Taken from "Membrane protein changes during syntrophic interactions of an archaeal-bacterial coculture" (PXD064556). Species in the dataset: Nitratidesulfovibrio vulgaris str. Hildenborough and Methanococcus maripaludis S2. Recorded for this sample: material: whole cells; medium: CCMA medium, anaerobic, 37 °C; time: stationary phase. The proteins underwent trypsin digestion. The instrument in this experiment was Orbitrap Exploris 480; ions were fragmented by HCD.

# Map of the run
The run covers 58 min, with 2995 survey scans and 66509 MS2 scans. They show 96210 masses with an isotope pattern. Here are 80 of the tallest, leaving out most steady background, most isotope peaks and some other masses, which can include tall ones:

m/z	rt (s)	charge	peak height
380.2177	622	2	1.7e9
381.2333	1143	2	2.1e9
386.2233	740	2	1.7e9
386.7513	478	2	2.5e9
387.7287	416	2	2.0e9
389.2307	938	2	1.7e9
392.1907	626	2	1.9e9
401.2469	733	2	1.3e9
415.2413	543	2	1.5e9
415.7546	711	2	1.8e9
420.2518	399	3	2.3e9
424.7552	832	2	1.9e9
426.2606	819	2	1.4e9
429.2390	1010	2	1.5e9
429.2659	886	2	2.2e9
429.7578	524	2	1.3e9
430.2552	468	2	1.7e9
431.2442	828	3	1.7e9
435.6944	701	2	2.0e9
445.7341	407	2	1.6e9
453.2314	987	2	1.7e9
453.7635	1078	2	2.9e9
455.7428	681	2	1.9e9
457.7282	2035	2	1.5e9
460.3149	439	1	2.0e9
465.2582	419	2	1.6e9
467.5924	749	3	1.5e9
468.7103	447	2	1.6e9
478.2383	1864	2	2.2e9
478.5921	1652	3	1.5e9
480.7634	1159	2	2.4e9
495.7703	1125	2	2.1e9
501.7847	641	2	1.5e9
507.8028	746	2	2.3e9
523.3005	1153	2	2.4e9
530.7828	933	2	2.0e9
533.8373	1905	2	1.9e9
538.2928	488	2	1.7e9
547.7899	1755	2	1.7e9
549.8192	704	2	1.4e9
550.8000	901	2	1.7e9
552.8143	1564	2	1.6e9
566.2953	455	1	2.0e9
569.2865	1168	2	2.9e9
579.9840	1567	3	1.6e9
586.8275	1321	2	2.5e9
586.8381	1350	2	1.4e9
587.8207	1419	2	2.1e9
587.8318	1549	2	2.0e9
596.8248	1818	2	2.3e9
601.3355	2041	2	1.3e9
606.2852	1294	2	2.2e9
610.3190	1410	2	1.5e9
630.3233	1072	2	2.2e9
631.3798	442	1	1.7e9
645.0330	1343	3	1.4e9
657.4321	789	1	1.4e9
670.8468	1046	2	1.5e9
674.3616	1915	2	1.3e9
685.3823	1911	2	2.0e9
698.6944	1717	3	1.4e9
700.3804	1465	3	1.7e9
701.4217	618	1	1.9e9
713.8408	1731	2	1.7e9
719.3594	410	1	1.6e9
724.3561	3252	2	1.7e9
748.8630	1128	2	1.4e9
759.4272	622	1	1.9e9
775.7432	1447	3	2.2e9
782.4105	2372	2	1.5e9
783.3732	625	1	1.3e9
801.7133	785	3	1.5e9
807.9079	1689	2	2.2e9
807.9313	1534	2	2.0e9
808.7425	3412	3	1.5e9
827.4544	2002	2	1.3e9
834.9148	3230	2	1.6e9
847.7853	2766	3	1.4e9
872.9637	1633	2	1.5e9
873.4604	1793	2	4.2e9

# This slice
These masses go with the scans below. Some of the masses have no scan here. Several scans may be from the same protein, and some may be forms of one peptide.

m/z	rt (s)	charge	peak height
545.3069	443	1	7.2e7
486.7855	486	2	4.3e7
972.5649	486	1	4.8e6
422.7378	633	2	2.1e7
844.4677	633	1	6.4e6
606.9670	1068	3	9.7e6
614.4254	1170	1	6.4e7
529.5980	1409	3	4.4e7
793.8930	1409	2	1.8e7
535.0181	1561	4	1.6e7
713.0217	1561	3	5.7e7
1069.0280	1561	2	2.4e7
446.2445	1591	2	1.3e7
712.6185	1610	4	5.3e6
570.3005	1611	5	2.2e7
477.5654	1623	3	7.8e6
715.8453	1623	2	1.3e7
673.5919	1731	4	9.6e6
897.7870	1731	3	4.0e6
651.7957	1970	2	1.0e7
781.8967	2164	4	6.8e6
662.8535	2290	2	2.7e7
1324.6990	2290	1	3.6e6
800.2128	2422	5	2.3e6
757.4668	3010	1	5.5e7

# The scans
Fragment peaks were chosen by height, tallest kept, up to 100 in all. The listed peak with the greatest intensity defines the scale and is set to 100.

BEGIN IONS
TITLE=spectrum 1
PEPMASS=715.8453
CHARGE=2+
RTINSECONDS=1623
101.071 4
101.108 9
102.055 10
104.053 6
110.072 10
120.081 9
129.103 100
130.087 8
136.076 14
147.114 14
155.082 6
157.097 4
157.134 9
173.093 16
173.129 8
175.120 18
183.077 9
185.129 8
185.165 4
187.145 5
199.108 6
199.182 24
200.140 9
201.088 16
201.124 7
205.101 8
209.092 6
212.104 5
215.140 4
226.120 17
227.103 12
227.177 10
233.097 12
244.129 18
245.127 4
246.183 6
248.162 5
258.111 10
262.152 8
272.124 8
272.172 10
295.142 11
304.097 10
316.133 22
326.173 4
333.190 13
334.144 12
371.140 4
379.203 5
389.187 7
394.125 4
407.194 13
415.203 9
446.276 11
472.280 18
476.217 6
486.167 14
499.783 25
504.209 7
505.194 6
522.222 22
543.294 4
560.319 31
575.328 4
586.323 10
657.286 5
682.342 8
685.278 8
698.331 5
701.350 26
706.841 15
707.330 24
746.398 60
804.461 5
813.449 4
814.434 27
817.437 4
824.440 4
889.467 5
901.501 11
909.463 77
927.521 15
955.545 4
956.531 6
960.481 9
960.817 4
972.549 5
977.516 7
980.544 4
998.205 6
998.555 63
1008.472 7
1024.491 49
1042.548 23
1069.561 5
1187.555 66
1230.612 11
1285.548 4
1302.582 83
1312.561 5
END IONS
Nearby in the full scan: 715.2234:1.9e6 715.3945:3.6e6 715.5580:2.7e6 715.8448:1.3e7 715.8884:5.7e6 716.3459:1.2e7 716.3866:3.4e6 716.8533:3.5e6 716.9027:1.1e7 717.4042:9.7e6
Proposed peptide: KDYDYWNLASR [almost certain, 99%]
Peak identities: y10 = 1302.582 | y7 = 909.463 | y9 = 1187.555 | y6 = 746.398 | y8 = 1024.491 | y5 = 560.319 | precursor-NH3(2+) = 707.330 | b4 = 522.222 | b2 = 244.129 | y1 = 175.120 | b2-H2O = 226.120 | precursor-H2O(2+) = 706.841 | imm(Y) = 136.076 | b3 = 407.194 | y3 = 333.190 | b2-NH3 = 227.103 | b5-H2O(2+) = 334.144 | y4 = 446.276 | a1 = 101.108 | int(LA-CO) = 157.134 | y2 = 262.152 | int(LA) = 185.129 | b3-H2O = 389.187 | b4-H2O = 504.209 | b4-NH3 = 505.194 | a3 = 379.203 | y2-NH3 = 245.127 | y10-NH3 = 1285.548 | int(DYD) = 394.125 | y5-NH3 = 543.294

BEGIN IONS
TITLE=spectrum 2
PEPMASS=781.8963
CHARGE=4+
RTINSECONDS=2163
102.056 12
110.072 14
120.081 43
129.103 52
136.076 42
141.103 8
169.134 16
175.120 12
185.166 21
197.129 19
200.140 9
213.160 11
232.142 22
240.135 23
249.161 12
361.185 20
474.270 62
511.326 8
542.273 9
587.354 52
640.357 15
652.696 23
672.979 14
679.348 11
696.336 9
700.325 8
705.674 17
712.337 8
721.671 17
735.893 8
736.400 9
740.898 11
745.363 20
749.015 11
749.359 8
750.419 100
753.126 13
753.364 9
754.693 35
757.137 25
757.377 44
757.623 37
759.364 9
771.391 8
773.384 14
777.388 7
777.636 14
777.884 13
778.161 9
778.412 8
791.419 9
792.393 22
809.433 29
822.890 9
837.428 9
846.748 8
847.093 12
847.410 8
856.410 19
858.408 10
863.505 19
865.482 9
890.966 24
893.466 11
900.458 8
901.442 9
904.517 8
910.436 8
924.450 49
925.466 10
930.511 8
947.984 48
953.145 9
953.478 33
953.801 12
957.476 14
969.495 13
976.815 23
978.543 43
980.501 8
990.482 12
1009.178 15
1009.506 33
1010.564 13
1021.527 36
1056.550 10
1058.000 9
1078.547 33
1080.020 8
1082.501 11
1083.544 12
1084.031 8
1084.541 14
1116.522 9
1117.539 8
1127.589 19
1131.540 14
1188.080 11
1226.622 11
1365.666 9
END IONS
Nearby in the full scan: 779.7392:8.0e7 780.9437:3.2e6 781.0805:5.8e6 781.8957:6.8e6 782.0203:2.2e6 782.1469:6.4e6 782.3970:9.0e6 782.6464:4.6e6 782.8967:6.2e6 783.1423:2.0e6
Proposed peptide: VPAKDESELNFNYHRGQEFIYILEGR [almost certain, 99%]
Peak identities: y6 = 750.419 | y4 = 474.270 | y5 = 587.354 | y15(2+) = 947.984 | imm(F) = 120.081 | imm(Y) = 136.076 | y16(2+) = 1021.527 | b19(3+) = 754.693 | y17(2+) = 1078.547 | y25(3+) iso1 = 1009.506 | y13(2+) = 809.433 | y14(2+) = 890.966 | y24(3+) = 976.815 | y2 = 232.142 | b20(3+) = 792.393 | b13-H2O(2+) = 745.363 | y3 = 361.185 | y7 = 863.505 | b2 = 197.129 | b8 = 856.410 | b18(3+) = 705.674 | a2 = 169.134 | y25(3+) = 1009.178 | precursor-NH3(4+) = 777.636 | b19(2+) = 1131.540 | b10 iso1 = 1084.541 | imm(H) = 110.072 | precursor-NH3(4+) iso1 = 777.884 | y8 = 1010.564 | b9 = 969.495 | y1 = 175.120 | b10 = 1083.544 | imm(E) = 102.056 | b20(2+) = 1188.080 | y12(2+) = 740.898 | b10(2+) = 542.273 | b14(2+) = 822.890 | y23(3+) = 953.145 | int(AK) = 200.140 | b18(2+) = 1058.000 | y22(3+) = 910.436 | b21(3+) = 846.748 | precursor-H2O(4+) = 777.388

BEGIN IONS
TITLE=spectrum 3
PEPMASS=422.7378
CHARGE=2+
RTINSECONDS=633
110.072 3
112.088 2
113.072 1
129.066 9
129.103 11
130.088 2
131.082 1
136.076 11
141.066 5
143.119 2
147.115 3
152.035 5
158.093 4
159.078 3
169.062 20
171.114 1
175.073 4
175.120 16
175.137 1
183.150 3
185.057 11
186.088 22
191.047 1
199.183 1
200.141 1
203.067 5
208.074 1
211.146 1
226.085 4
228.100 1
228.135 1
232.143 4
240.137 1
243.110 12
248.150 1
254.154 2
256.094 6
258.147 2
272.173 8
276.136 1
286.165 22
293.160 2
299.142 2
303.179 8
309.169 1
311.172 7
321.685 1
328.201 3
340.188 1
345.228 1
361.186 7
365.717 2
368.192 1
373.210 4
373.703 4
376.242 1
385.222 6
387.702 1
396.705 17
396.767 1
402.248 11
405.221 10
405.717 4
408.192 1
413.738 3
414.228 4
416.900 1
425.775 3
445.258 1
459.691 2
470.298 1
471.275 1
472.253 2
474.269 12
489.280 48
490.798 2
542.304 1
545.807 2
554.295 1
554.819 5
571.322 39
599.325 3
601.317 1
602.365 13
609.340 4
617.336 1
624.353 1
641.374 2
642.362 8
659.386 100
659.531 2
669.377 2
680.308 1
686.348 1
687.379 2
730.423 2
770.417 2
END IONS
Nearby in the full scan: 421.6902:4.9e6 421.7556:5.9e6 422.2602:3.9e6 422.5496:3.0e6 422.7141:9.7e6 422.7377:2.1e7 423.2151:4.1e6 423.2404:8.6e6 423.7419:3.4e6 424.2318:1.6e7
Proposed peptide: GQGLSVQR [almost certain, 99%]
Peak identities: y6 = 659.386 | y4 = 489.280 | b2 = 186.088 | b2-NH3 = 169.062 | y1 = 175.120 | y5 = 602.365 | b3 = 243.110 | y3 = 402.248 | y2 = 303.179 | y6-NH3 = 642.362 | y3-NH3 = 385.222 | precursor-NH3(2+) = 414.228 | b3-NH3 = 226.085 | a2 = 158.093 | y6-H2O = 641.374 | y7-NH3 = 770.417 | int(GL-CO) = 143.119 | y4-NH3 = 472.253 | imm(R-NH3) = 112.088 | int(GLS) = 258.147 | int(VQ) = 228.135 | int(GLS-H2O) = 240.137 | y6-NH3(2+) = 321.685 | int(VQ-CO) = 200.141 | int(GL) = 171.114

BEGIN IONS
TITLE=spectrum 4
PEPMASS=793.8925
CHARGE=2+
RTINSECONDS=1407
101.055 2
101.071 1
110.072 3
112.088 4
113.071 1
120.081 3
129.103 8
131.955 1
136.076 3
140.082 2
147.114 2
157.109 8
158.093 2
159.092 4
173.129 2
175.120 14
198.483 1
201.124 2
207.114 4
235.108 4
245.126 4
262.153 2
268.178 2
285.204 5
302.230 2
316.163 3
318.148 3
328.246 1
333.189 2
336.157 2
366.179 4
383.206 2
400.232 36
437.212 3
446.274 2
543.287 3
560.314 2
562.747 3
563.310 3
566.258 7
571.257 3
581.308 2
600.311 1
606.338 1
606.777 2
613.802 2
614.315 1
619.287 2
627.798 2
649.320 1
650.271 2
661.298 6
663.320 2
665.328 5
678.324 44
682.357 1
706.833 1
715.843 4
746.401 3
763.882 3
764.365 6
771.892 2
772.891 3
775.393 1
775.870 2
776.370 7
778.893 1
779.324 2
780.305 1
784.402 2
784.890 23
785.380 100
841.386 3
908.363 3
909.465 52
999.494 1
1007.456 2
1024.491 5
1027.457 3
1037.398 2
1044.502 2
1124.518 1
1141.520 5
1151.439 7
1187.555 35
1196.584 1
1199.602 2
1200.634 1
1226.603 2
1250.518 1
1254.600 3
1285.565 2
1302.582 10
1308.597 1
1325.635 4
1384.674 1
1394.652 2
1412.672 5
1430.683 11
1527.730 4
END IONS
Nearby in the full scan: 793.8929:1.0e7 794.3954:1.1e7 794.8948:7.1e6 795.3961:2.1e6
Relative to scan 1, the neutral mass is about 156.09 Da heavier. Shared peaks include scan 1's y3, y4, y5, y6, y7, y8, y9 and y10. Shifted by that mass: that scan's b2 to 400.232 (b3 here), b4 to 678.324 (b5 here).
Proposed peptide: RKDYDYWNLASR [almost certain, 99%]
Peak identities: precursor-NH3(2+) = 785.380 | y7 = 909.465 | b5 = 678.324 | b3 = 400.232 | y9 = 1187.555 | precursor-H2O(2+) = 784.890 | y1 = 175.120 | y11 = 1430.683 | y10 = 1302.582 | y1-H2O = 157.109 | b5-NH3 = 661.298 | y8 = 1024.491 | b11 = 1412.672 | b8 = 1141.520 | b2 = 285.204 | y11(2+) = 715.843 | imm(R-NH3) = 112.088 | b10 = 1325.635 | imm(W) = 159.092 | y2-NH3 = 245.126 | y6 = 746.401 | imm(Y) = 136.076 | b6 = 841.386 | b9 = 1254.600 | b8(2+) = 571.257 | y3-NH3 = 316.163 | b8-NH3(2+) = 562.747 | b7 = 1027.457 | y5-NH3 = 543.287 | y1-NH3 = 158.093 | b2-NH3 = 268.178 | y2 = 262.153 | y10-NH3 = 1285.565 | b3-NH3 = 383.206 | a9 = 1226.603 | b9-NH3(2+) = 619.287 | y5 = 560.314 | b11-H2O = 1394.652 | b9(2+) = 627.798 | y4 = 446.274 | b10(2+) = 663.320 | y3 = 333.189 | y8-NH3 = 1007.456 | b10-NH3 = 1308.597 | b11(2+) = 706.833 | a11 = 1384.674

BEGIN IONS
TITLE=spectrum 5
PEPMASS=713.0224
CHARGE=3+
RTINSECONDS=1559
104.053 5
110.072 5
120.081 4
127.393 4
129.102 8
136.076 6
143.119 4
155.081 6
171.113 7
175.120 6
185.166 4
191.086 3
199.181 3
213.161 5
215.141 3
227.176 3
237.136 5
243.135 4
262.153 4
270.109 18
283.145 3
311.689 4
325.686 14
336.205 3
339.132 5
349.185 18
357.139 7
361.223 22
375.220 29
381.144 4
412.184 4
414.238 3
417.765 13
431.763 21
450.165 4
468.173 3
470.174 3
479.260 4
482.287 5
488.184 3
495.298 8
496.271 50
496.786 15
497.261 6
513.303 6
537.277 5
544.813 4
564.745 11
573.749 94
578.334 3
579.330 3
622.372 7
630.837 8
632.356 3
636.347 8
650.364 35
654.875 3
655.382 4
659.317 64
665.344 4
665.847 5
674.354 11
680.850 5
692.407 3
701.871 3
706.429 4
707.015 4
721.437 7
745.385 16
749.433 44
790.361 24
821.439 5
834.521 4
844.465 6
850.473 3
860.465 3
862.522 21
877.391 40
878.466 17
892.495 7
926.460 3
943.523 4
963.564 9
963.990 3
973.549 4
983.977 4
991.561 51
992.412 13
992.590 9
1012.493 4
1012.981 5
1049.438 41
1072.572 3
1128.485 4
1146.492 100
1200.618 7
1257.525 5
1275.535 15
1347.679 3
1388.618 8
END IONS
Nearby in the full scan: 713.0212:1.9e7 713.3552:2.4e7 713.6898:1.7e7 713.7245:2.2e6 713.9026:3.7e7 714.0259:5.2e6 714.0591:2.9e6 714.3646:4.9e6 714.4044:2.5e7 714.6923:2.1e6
Proposed peptide: LGDKVHVLEPGDSMYFSSR [almost certain, 99%]
Peak identities: y10 = 1146.492 | y10(2+) = 573.749 | y5 = 659.317 | b9 = 991.561 | b7 = 749.433 | y9 = 1049.438 | y7 = 877.391 | b6 = 650.364 | b7(2+) = 375.220 | y6 = 790.361 | b8(2+) = 431.763 | b8 = 862.522 | int(PGD) = 270.109 | y3 = 349.185 | y11 = 1275.535 | b6(2+) = 325.686 | y8 = 992.412 | y10-H2O(2+) = 564.745 | b13(2+) = 674.354 | a9 = 963.564 | y12 = 1388.618 | b5-H2O = 495.298 | b12(2+) = 630.837 | a7 = 721.437 | b2 = 171.113 | a6 = 622.372 | y1 = 175.120 | b5 = 513.303 | imm(Y) = 136.076 | int(PG) = 155.081 | imm(H) = 110.072 | y11-H2O = 1257.525 | imm(M) = 104.053 | int(VH) = 237.136 | b13-NH3(2+) = 665.847 | int(VL) = 213.161 | int(VL-CO) = 185.166 | b13-H2O(2+) = 665.344 | int(HVLE) = 479.260 | y18(2+) = 1012.493 | b10(2+) = 544.813 | b9-H2O = 973.549 | y10-H2O = 1128.485 | a2 = 143.119 | imm(F) = 120.081 | y17(2+) = 983.977 | precursor-H2O(3+) = 707.015 | a8 = 834.521 | y2 = 262.153 | int(LE) = 243.135 | b6-H2O = 632.356 | int(LE-CO) = 215.141 | b4 = 414.238 | int(PGDSM) = 488.184 | b13 = 1347.679 | int(VHV) = 336.205 | y16(2+) = 926.460

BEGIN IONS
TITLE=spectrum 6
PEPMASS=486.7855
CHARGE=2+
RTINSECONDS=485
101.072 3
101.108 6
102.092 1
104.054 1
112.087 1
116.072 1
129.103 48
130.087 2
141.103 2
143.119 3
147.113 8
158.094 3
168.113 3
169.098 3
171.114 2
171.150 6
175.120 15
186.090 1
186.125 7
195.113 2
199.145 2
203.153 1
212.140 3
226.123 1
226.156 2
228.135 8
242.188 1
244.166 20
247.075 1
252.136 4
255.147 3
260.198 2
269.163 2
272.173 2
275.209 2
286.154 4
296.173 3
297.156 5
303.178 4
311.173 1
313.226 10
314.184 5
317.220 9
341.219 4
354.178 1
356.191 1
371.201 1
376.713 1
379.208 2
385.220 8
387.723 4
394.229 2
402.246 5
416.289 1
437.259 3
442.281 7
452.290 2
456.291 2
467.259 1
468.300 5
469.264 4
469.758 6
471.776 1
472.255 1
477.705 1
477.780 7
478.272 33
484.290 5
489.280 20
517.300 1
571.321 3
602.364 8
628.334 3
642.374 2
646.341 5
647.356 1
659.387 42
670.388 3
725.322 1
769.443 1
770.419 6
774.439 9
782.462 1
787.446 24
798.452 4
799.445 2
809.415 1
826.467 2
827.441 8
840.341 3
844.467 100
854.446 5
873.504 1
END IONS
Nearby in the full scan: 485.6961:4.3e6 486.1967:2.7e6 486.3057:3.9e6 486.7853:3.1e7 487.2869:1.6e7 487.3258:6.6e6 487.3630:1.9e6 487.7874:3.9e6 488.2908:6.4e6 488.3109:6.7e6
Against scan 3, this peptide measures about 128.10 Da heavier. Shared peaks include that scan's y1, y2, y3, y4, y5 and y6. Moved by the same mass: that scan's b2 to 314.184 (b3 here), b3 to 371.201 (b4 here).
Proposed peptide: KGQGLSVQR [almost certain, 99%]
Peak identities: y8 = 844.467 | y6 = 659.387 | precursor-NH3(2+) = 478.272 | y7 = 787.446 | y4 = 489.280 | y1 = 175.120 | y5 = 602.364 | y3-NH3 = 385.220 | int(VQ) = 228.135 | y8-NH3 = 827.441 | b2 = 186.125 | precursor-H2O(2+) = 477.780 | a1 = 101.108 | y7-NH3 = 770.419 | b3-NH3 = 297.156 | b3 = 314.184 | b5 = 484.290 | y3 = 402.246 | y2 = 303.178 | b8 = 798.452 | y2-NH3 = 286.154 | b7 = 670.388 | imm(Q) = 101.072 | b3-H2O = 296.173 | b2-H2O = 168.113 | y1-NH3 = 158.094 | b2-NH3 = 169.098 | int(GL-CO) = 143.119 | b6 = 571.321 | int(GL) = 171.114 | y7(2+) = 394.229 | int(GQ) = 186.090 | imm(R-NH3) = 112.087 | b4 = 371.201 | y4-NH3 = 472.255 | b4-NH3 = 354.178 | b5-NH3 = 467.259

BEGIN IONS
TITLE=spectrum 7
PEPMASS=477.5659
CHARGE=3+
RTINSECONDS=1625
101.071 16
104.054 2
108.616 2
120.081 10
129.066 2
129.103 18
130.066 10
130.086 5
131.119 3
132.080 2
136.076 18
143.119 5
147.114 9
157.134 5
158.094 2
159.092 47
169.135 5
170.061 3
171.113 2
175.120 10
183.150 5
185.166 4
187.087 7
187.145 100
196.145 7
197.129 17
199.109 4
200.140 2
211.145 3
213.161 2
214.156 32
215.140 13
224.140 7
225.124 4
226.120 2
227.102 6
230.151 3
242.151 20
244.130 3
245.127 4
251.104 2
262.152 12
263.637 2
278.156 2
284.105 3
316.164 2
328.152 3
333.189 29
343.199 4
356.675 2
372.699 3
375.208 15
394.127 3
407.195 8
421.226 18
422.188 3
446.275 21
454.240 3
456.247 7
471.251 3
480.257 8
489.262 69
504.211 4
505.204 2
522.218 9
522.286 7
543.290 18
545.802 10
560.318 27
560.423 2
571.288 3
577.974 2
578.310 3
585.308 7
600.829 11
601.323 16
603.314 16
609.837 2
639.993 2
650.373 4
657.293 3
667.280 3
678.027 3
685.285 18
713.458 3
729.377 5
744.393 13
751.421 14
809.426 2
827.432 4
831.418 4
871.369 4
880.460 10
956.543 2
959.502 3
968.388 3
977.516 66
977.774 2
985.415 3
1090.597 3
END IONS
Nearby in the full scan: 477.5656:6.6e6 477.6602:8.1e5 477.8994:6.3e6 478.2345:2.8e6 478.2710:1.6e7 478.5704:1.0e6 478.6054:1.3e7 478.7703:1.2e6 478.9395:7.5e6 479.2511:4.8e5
The same neutral mass as scan 1, at another charge and at about the same time. The peaks in common include that scan's b2, b3, b4, y1, y2, y3, y4 and y5.
Proposed peptide: KDYDYWNLASR [almost certain, 99%]
Peak identities: imm(W) = 159.092 | y3 = 333.189 | y5 = 560.318 | y4 = 446.275 | imm(Y) = 136.076 | b5 = 685.285 | y5-NH3 = 543.290 | y2 = 262.152 | y1 = 175.120 | b4 = 522.218 | b3 = 407.195 | b2-NH3 = 227.102 | y6-NH3 = 729.377 | b4-H2O = 504.211 | y2-NH3 = 245.127 | b6 = 871.369 | int(DYD) = 394.127 | b2 = 244.130 | b5-H2O = 667.280 | a5 = 657.293 | b7 = 985.415 | b7-NH3 = 968.388 | b2-H2O = 226.120 | y1-NH3 = 158.094 | y3-NH3 = 316.164
Another precursor seems to contribute: TLQLPETKFPMK (3+), giving y1 = 147.114 | b2 = 215.140 | y2 = 278.156 | b3 = 343.199 | y3 = 375.208 | y5 = 650.373 | y6 = 751.421 | y7 = 880.460 | y8 = 977.516 | y9 = 1090.597

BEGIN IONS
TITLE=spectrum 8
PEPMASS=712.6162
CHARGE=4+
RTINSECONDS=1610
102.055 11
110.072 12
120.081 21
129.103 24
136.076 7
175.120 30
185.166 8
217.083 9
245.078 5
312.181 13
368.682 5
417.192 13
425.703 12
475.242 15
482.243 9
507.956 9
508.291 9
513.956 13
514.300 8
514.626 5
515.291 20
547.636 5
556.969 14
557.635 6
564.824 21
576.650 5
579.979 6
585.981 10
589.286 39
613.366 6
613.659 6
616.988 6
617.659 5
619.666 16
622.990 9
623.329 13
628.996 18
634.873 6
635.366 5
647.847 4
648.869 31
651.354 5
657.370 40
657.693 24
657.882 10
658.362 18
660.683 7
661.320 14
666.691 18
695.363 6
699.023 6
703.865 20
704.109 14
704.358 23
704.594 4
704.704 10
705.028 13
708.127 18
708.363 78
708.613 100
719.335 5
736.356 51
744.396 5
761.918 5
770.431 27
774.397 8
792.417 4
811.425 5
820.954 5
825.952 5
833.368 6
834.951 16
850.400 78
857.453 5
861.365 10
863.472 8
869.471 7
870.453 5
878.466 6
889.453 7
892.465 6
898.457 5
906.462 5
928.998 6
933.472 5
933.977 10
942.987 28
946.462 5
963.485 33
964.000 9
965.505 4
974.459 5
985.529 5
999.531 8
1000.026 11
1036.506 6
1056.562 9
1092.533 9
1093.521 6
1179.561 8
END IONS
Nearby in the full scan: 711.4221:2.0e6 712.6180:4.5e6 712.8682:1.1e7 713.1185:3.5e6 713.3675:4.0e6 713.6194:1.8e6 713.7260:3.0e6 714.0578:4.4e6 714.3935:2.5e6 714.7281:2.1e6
Proposed peptide: RMEPFIVRVPAKDESELNFNYHR [almost certain, 99%]
Peak identities: precursor-NH3(4+) iso1 = 708.613 | y6 = 850.400 | precursor-NH3(4+) = 708.363 | y5 = 736.356 | y4 = 589.286 | y7 = 963.485 | b11(2+) = 648.869 | y1 = 175.120 | b16(2+) = 942.987 | b13(2+) = 770.431 | imm(F) = 120.081 | b9(2+) = 564.824 | b8(2+) = 515.291 | b16(3+) = 628.996 | b17(3+) = 666.691 | b14(2+) = 834.951 | y3 = 475.242 | b14(3+) = 556.969 | b5 = 661.320 | b3 = 417.192 | b13(3+) = 513.956 | y2 = 312.181 | imm(H) = 110.072 | y6(2+) = 425.703 | b17(2+) iso1 = 1000.026 | imm(E) = 102.055 | b18(3+) = 704.704 | b15(3+) = 585.981 | b16-H2O(2+) = 933.977 | b18(2+) = 1056.562 | y8 = 1092.533 | y7(2+) = 482.243 | int(ES) = 217.083 | y9 = 1179.561 | b17(2+) = 999.531 | b6 = 774.397 | b15-H2O(2+) = 869.471 | imm(Y) = 136.076 | b15(2+) = 878.466 | y6-NH3 = 833.368 | y7-NH3 = 946.462 | int(DE) = 245.078 | b14-H2O(2+) = 825.952 | y5(2+) = 368.682 | y5-NH3 = 719.335 | b13-NH3(2+) = 761.918

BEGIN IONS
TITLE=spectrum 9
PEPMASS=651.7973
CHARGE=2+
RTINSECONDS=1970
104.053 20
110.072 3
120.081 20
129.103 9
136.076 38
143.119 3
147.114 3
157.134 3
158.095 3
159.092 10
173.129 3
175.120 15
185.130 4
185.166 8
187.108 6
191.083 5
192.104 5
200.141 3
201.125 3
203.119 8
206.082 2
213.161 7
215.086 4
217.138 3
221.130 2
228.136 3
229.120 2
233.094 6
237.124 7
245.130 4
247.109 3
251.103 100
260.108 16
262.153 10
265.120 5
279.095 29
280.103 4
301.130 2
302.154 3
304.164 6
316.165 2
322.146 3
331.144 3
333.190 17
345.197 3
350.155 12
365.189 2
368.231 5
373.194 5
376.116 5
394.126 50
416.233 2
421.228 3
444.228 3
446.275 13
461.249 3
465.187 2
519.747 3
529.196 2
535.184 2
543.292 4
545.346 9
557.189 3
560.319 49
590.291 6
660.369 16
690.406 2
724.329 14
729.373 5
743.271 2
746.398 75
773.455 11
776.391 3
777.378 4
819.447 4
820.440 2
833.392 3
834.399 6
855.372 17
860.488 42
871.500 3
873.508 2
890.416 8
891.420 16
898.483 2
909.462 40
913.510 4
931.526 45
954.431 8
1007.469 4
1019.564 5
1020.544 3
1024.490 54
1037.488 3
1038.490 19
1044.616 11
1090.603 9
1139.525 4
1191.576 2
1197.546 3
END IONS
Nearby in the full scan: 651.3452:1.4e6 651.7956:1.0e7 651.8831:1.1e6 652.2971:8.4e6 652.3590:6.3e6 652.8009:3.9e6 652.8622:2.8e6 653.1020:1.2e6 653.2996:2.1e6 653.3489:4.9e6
Against scan 7, the neutral mass is about 128.10 Da lighter. The peaks in common include that scan's y1, y2, y3, y4 and y5. Shifted by that mass: that scan's b3 to 279.095 (b2 here), b4 to 394.126 (b3 here), b5 to 557.189 (b4 here), b6 to 743.271 (b5 here).
Proposed peptide: DYDYWNLASR [almost certain, 99%]
Peak identities: a2 = 251.103 | y6 = 746.398 | y8 = 1024.490 | b3 = 394.126 | y5 = 560.319 | y7 = 909.462 | imm(Y) = 136.076 | b2 = 279.095 | y3 = 333.190 | y1 = 175.120 | y4 = 446.275 | y2 = 262.153 | imm(W) = 159.092 | y6-NH3 = 729.373 | b3-H2O = 376.116 | int(LA) = 185.130 | y8-NH3 = 1007.469 | y5-NH3 = 543.292 | int(NL-CO) = 200.141 | int(NL) = 228.136 | b4 = 557.189 | int(LA-CO) = 157.134 | y1-NH3 = 158.095 | int(WN) = 301.130 | y3-NH3 = 316.165 | b5 = 743.271 | y6-NH3(2+) = 365.189 | a4 = 529.196
Another precursor seems to contribute: VLASIEETLSIK (2+), giving y1 = 147.114 | b2 = 213.161 | y6 = 690.406 | y7 = 819.447 | y9 = 1019.564 | y10 = 1090.603

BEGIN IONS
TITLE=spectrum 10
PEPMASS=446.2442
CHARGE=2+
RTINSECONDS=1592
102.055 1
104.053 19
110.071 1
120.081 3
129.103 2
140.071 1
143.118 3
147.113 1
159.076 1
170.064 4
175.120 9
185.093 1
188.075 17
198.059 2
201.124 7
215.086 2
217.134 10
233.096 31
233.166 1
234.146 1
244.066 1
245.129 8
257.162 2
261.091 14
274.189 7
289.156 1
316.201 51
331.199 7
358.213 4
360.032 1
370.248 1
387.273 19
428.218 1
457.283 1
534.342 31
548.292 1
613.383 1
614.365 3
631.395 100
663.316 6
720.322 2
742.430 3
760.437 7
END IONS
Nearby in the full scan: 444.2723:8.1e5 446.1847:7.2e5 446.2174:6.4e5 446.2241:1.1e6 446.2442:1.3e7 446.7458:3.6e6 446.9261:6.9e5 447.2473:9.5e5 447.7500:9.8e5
Proposed peptide: MEPFIVR [almost certain, 99%]
Peak identities: y5 = 631.395 | y5(2+) = 316.201 | a2 = 233.096 | y4 = 534.342 | imm(M) = 104.053 | y3 = 387.273 | b2 = 261.091 | int(PF-CO) = 217.134 | y1 = 175.120 | int(PF) = 245.129 | y2 = 274.189 | y6 = 760.437 | int(PFI) = 358.213 | y5-NH3 = 614.365 | imm(F) = 120.081 | y6-H2O = 742.430 | y2-NH3 = 257.162 | imm(E) = 102.055 | y3-NH3 = 370.248 | int(PFIV) = 457.283

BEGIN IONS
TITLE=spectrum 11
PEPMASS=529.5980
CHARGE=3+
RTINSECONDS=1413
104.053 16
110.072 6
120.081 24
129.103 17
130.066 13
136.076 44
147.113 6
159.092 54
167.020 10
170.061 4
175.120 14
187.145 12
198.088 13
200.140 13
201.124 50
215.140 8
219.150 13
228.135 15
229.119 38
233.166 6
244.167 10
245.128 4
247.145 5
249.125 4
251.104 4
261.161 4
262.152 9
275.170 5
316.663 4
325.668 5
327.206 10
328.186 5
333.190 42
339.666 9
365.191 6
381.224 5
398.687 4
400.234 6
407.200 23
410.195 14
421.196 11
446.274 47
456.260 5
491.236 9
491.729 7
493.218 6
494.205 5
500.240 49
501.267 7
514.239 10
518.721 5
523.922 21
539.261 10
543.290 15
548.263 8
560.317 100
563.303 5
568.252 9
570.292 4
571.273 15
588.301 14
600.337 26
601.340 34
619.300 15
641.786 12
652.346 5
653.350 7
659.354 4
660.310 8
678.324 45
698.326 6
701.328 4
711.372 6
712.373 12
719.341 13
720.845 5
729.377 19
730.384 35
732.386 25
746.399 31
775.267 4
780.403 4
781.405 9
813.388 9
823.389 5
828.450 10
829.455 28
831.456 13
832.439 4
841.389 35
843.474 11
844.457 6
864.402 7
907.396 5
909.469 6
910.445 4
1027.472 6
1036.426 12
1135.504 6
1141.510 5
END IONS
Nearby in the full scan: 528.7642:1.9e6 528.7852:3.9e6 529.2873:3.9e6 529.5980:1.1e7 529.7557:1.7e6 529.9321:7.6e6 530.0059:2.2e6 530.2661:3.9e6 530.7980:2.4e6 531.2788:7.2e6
The same neutral mass as scan 4, in a different charge state and at about the same time. The peaks in common include scan 4's b8, y1, y2, y3, y4, y5, y6 and y7.
Proposed peptide: RKDYDYWNLASR [almost certain, 99%]
Peak identities: y5 = 560.317 | imm(W) = 159.092 | y4 = 446.274 | b5 = 678.324 | imm(Y) = 136.076 | y3 = 333.190 | b6 = 841.389 | y6 = 746.399 | precursor-NH3(3+) = 523.922 | y6-NH3 = 729.377 | y5-NH3 = 543.290 | y1 = 175.120 | b6(2+) = 421.196 | b7(2+) = 514.239 | a6 = 813.388 | y2 = 262.152 | b5(2+) = 339.666 | b5-H2O = 660.310 | b3 = 400.234 | b11-NH3(2+) = 698.326 | y6-NH3(2+) = 365.191 | y7 = 909.469 | b7 = 1027.472 | b8 = 1141.510 | b4 = 563.303 | y2-NH3 = 245.128

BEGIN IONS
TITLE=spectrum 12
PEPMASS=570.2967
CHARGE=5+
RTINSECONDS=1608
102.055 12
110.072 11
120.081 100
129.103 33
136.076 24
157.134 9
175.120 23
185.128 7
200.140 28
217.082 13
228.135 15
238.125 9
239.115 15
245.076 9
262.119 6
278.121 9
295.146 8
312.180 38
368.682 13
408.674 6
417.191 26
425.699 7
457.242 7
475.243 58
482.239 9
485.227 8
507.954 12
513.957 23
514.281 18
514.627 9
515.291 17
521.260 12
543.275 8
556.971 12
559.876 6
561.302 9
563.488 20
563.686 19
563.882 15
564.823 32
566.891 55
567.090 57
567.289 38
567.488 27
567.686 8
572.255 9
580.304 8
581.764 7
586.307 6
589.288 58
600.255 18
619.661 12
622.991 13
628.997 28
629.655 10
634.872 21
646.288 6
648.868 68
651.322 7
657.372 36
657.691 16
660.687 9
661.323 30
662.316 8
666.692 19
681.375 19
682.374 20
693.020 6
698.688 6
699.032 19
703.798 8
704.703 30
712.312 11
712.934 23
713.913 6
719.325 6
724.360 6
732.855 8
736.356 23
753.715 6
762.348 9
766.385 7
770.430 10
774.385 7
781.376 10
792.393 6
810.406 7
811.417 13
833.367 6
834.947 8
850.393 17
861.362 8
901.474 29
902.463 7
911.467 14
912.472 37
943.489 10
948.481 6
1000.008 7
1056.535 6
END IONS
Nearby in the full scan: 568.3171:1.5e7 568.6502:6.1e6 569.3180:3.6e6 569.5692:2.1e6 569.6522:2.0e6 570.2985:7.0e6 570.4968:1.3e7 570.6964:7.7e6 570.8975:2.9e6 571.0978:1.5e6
The same neutral mass as scan 8, at another charge and at about the same time. The peaks in common include that scan's y2, y3, y4, y5, y5(2+), y6, y6(2+) and y7(2+).
Proposed peptide: RMEPFIVRVPAKDESELNFNYHR [almost certain, 99%]
Peak identities: imm(F) = 120.081 | b11(2+) = 648.868 | y3 = 475.243 | y4 = 589.288 | precursor-NH3(5+) iso1 = 567.090 | precursor-NH3(5+) = 566.891 | precursor-NH3(5+) iso2 = 567.289 | y2 = 312.180 | b9(2+) = 564.823 | b5 = 661.323 | b18(3+) = 704.703 | int(AK) = 200.140 | b16(3+) = 628.997 | precursor-NH3(5+) iso3 = 567.488 | b3 = 417.191 | imm(Y) = 136.076 | y1 = 175.120 | y5 = 736.356 | b13(3+) = 513.957 | b17(3+) = 666.692 | y6 = 850.393 | b8(2+) = 515.291 | int(LN) = 228.135 | int(ES) = 217.082 | y5(2+) = 368.682 | imm(E) = 102.055 | b14(3+) = 556.971 | imm(H) = 110.072 | y11(2+) = 712.312 | b13(2+) = 770.430 | y4-NH3 = 572.255 | int(DE) = 245.076 | y3(2+) = 238.125 | y7(2+) = 482.239 | y4(2+) = 295.146 | b14(2+) = 834.947 | y11-NH3(2+) = 703.798 | y6(2+) = 425.699 | y9-NH3(2+) = 581.764 | b19(3+) = 753.715 | y5-NH3 = 719.325 | b18(2+) = 1056.535 | int(NF) = 262.119 | y10-NH3(2+) = 646.288 | y6-NH3 = 833.367

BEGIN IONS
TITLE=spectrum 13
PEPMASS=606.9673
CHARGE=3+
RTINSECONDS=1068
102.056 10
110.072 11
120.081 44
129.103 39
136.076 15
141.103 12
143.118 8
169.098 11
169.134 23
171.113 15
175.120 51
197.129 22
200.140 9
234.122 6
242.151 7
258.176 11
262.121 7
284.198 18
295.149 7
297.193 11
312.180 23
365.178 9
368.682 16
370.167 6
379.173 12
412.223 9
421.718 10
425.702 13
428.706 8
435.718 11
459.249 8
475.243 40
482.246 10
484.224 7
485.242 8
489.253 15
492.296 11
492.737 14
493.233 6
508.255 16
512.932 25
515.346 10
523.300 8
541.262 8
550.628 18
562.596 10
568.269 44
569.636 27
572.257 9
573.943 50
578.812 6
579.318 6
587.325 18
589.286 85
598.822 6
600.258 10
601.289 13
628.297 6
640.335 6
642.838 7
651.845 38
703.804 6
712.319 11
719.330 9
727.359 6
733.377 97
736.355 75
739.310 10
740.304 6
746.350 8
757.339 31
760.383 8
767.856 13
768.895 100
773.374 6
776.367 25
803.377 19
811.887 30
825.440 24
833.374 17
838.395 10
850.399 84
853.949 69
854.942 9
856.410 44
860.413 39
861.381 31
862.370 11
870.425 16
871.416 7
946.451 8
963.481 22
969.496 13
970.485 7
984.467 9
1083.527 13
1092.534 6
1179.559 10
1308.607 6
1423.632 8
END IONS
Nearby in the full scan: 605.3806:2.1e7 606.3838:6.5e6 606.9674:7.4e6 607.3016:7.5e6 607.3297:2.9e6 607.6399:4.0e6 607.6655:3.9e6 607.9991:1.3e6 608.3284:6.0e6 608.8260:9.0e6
Relative to scan 8, this peptide measures about 1028.56 Da lighter. Recurring here: scan 8's y5, y5(2+), y6, y6(2+), y7, y7(2+), y8 and y9. Shifted by that mass, divided by the ion's charge: that scan's b16(2+) to 428.706 (b8(2+) here).
Proposed peptide: VPAKDESELNFNYHR [almost certain, 99%]
Peak identities: y4 = 589.286 | y6 = 850.399 | y5 = 736.355 | y1 = 175.120 | y14(3+) = 573.943 | b8 = 856.410 | imm(F) = 120.081 | y3 = 475.243 | y14(2+) = 860.413 | y13(2+) = 811.887 | y12(2+) = 776.367 | a2 = 169.134 | y2 = 312.180 | b2 = 197.129 | y7 = 963.481 | y13-NH3(2+) = 803.377 | y6-NH3 = 833.374 | y5(2+) = 368.682 | imm(Y) = 136.076 | b9 = 969.496 | precursor-NH3(3+) = 601.289 | y6(2+) = 425.702 | y12-NH3(2+) = 767.856 | b10 = 1083.527 | int(PA-CO) = 141.103 | imm(H) = 110.072 | y11(2+) = 712.319 | int(PA) = 169.098 | int(PAK) = 297.193 | b8-H2O = 838.395 | y7(2+) = 482.246 | y9 = 1179.559 | imm(E) = 102.056 | int(AK) = 200.140 | y4-NH3 = 572.257 | int(PAKD) = 412.223 | y5-NH3 = 719.330 | int(PAKDE) = 541.262 | y11 = 1423.632 | b8(2+) = 428.706 | y7-NH3 = 946.451 | y4(2+) = 295.149 | int(NF) = 262.121 | int(PAKDES) = 628.297 | b7 = 727.359 | y11-NH3(2+) = 703.804 | y8 = 1092.534 | y10 = 1308.607 | b6 = 640.335

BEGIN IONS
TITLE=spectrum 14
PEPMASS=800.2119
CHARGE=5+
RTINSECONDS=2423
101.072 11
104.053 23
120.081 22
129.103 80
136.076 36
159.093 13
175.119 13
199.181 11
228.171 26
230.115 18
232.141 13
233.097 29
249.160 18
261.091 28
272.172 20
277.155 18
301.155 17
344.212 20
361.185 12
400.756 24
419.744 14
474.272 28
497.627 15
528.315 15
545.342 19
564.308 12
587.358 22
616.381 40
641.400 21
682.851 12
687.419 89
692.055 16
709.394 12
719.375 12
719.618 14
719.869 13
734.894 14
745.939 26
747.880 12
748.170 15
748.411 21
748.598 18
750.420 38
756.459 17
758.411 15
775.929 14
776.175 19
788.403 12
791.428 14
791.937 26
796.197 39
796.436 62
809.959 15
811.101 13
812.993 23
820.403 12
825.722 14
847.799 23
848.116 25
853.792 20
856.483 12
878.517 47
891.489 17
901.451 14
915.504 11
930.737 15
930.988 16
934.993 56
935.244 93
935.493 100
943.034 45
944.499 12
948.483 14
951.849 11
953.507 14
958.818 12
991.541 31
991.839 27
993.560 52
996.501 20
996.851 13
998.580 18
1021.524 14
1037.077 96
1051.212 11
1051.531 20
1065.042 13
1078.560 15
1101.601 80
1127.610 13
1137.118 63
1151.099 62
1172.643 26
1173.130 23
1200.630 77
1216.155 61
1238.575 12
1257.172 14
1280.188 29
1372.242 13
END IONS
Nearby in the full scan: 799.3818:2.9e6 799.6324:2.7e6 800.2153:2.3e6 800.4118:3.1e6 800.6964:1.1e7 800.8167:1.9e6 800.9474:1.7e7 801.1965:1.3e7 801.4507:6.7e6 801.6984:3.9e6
Against scan 2, the neutral mass is about 872.47 Da heavier. Recurring here: that scan's y1, y2, y3, y4, y5, y6, y16(2+) and y17(2+). Shifted by that mass, divided by the ion's charge: scan 2's b18(3+) to 996.501 (b25(3+) here).
Proposed peptide: MEPFIVRVPAKDESELNFNYHRGQEFIYILEGR [highly likely, 90%]
Peak identities: y8-NH3 = 993.560 | y6 = 750.420 | imm(Y) = 136.076 | a2 = 233.097 | b2 = 261.091 | y4 = 474.272 | imm(M) = 104.053 | y5 = 587.358 | imm(F) = 120.081 | b25(3+) = 996.501 | y17(2+) = 1078.560 | b14-H2O(2+) = 791.428 | y16(2+) = 1021.524 | y1 = 175.119 | y2 = 232.141 | y3 = 361.185 | y17(3+) = 719.375 | imm(Q) = 101.072
Another precursor seems to contribute: VKTQAIQSAAESTEMLLRIDDVIAAEKLR (4+), giving b2 = 228.171 | b5 = 528.315 | y4 = 545.342 | y5 = 616.381 | b6 = 641.400 | y6 = 687.419 | b11 = 1127.610

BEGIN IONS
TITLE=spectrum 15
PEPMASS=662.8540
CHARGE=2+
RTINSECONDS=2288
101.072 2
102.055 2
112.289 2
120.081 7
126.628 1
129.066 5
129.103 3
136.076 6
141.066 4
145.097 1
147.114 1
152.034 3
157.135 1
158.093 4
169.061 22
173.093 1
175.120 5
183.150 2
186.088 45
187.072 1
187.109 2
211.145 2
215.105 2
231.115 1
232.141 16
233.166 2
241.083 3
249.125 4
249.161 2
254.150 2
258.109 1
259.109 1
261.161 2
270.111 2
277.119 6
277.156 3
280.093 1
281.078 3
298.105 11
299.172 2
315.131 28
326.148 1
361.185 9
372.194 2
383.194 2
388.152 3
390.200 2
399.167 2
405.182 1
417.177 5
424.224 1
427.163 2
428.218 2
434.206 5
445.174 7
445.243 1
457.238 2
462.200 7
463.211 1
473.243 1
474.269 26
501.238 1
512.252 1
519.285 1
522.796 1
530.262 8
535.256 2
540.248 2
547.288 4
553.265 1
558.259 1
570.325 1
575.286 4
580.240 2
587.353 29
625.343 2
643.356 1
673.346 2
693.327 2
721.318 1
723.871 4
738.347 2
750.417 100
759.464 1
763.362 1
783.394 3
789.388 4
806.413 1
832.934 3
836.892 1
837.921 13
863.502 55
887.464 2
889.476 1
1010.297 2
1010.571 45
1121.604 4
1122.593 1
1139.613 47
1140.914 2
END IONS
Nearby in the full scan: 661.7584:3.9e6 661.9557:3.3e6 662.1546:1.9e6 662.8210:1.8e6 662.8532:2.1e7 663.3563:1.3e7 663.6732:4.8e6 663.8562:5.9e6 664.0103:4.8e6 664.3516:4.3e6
Relative to scan 2, the neutral mass is about 1799.86 Da lighter. Recurring here: that scan's y1, y2, y3, y4, y5, y6, y7 and y8.
Proposed peptide: GQEFIYILEGR [almost certain, 99%]
Peak identities: y6 = 750.417 | y7 = 863.502 | y9 = 1139.613 | b2 = 186.088 | y8 = 1010.571 | y5 = 587.353 | b3 = 315.131 | y4 = 474.269 | b2-NH3 = 169.061 | y2 = 232.141 | b3-NH3 = 298.105 | y3 = 361.185 | b4 = 462.200 | b4-NH3 = 445.174 | imm(F) = 120.081 | int(EF) = 277.119 | imm(Y) = 136.076 | y1 = 175.120 | a4 = 434.206 | y9-H2O = 1121.604 | b5 = 575.286 | int(EF-CO) = 249.125 | a2 = 158.093 | a5 = 547.288 | int(IY) = 277.156 | imm(Q) = 101.072 | int(IY-CO) = 249.161 | int(FI) = 261.161 | int(FI-CO) = 233.166 | y4-NH3 = 457.238 | b6 = 738.347 | imm(E) = 102.055 | y9-NH3 = 1122.593 | int(FIY) = 424.224 | int(EF-H2O) = 259.109 | int(EFIY) = 553.265 | int(YILE) = 519.285 | int(QE) = 258.109 | b6-NH3 = 721.318 | int(EG) = 187.072 | y5-NH3 = 570.325 | b5-NH3 = 558.259

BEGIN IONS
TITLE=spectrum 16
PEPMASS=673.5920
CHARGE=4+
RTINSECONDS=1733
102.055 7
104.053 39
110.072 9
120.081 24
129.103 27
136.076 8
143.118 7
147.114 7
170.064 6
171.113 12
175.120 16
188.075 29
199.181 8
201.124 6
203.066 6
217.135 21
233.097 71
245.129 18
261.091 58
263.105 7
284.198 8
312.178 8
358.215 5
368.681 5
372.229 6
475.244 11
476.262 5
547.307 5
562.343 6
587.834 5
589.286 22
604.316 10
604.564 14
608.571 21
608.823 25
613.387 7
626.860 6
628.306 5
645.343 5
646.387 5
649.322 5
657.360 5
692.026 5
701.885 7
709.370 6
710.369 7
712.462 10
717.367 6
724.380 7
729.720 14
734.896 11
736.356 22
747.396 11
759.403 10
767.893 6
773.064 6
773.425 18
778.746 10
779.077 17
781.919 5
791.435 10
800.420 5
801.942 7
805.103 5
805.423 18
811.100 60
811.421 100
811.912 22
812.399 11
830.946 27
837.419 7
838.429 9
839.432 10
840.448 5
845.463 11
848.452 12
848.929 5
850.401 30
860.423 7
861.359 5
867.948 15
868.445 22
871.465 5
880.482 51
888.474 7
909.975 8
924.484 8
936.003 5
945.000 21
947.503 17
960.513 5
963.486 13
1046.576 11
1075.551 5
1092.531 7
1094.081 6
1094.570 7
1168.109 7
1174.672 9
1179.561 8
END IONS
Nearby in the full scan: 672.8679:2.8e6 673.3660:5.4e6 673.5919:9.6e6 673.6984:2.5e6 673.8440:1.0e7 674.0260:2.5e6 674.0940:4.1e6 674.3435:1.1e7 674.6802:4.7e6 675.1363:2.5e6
Relative to scan 8, the neutral mass is about 156.10 Da lighter. Recurring here: scan 8's y3, y4, y5, y5(2+), y6, y7, y8 and y9. Moved by the same mass, divided by the ion's charge: scan 8's b3 to 261.091 (b2 here), b15(2+) to 800.420 (b14(2+) here).
Proposed peptide: MEPFIVRVPAKDESELNFNYHR [almost certain, 99%]
Peak identities: a2 = 233.097 | y20(3+) = 811.100 | b2 = 261.091 | imm(M) = 104.053 | y6 = 850.401 | y20(4+) iso1 = 608.823 | imm(F) = 120.081 | y4 = 589.286 | y5 = 736.356 | y20(4+) = 608.571 | y19(3+) iso1 = 779.077 | y1 = 175.120 | y18(3+) = 729.720 | y7 = 963.486 | y3 = 475.244 | y19(3+) = 778.746 | imm(H) = 110.072 | y9 = 1179.561 | imm(Y) = 136.076 | y2 = 312.178 | imm(E) = 102.055 | int(PFIVR) = 613.387 | y8 = 1092.531 | y14(2+) = 860.423 | b6 = 717.367 | y18(2+) = 1094.081 | int(PFI) = 358.215 | y5(2+) = 368.681 | y17(3+) = 692.026 | b14(2+) = 800.420

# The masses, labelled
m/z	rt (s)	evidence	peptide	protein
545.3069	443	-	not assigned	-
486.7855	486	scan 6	KGQGLSVQR	DNA-binding protein (Q729U7)
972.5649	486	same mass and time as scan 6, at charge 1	KGQGLSVQR	DNA-binding protein (Q729U7)
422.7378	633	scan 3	GQGLSVQR	DNA-binding protein (Q729U7)
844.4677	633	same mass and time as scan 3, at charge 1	GQGLSVQR	DNA-binding protein (Q729U7)
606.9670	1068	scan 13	VPAKDESELNFNYHR	DNA-binding protein (Q729U7)
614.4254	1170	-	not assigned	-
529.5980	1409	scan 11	RKDYDYWNLASR	DNA-binding protein (Q729U7)
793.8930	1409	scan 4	RKDYDYWNLASR	DNA-binding protein (Q729U7)
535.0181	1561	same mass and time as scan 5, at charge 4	LGDKVHVLEPGDSMYFSSR	DNA-binding protein (Q729U7)
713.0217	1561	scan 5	LGDKVHVLEPGDSMYFSSR	DNA-binding protein (Q729U7)
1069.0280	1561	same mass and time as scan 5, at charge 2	LGDKVHVLEPGDSMYFSSR	DNA-binding protein (Q729U7)
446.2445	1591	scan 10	MEPFIVR	DNA-binding protein (Q729U7)
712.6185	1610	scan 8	RMEPFIVRVPAKDESELNFNYHR	DNA-binding protein (Q729U7)
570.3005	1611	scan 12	RMEPFIVRVPAKDESELNFNYHR	DNA-binding protein (Q729U7)
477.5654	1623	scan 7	KDYDYWNLASR	DNA-binding protein (Q729U7)
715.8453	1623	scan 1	KDYDYWNLASR	DNA-binding protein (Q729U7)
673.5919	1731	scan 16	MEPFIVRVPAKDESELNFNYHR	DNA-binding protein (Q729U7)
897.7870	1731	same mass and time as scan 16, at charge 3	MEPFIVRVPAKDESELNFNYHR	DNA-binding protein (Q729U7)
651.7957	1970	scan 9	DYDYWNLASR	DNA-binding protein (Q729U7)
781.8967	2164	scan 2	VPAKDESELNFNYHRGQEFIYILEGR	DNA-binding protein (Q729U7)
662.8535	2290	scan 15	GQEFIYILEGR	DNA-binding protein (Q729U7)
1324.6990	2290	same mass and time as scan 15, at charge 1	GQEFIYILEGR	DNA-binding protein (Q729U7)
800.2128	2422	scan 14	MEPFIVRVPAKDESELNFNYHRGQEFIYILEGR	DNA-binding protein (Q729U7)
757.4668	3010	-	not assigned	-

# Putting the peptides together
- Scans 1, 2, 3, 4, 5, 6, 7, 8, 9, 10, 11, 12, 13, 14, 15 and 16: 13 peptides of DNA-binding protein (DVU_2251, Q729U7, Nitratidesulfovibrio vulgaris). These scans cover residues 85-105, 110-143 and 148-166 of its 186 residues.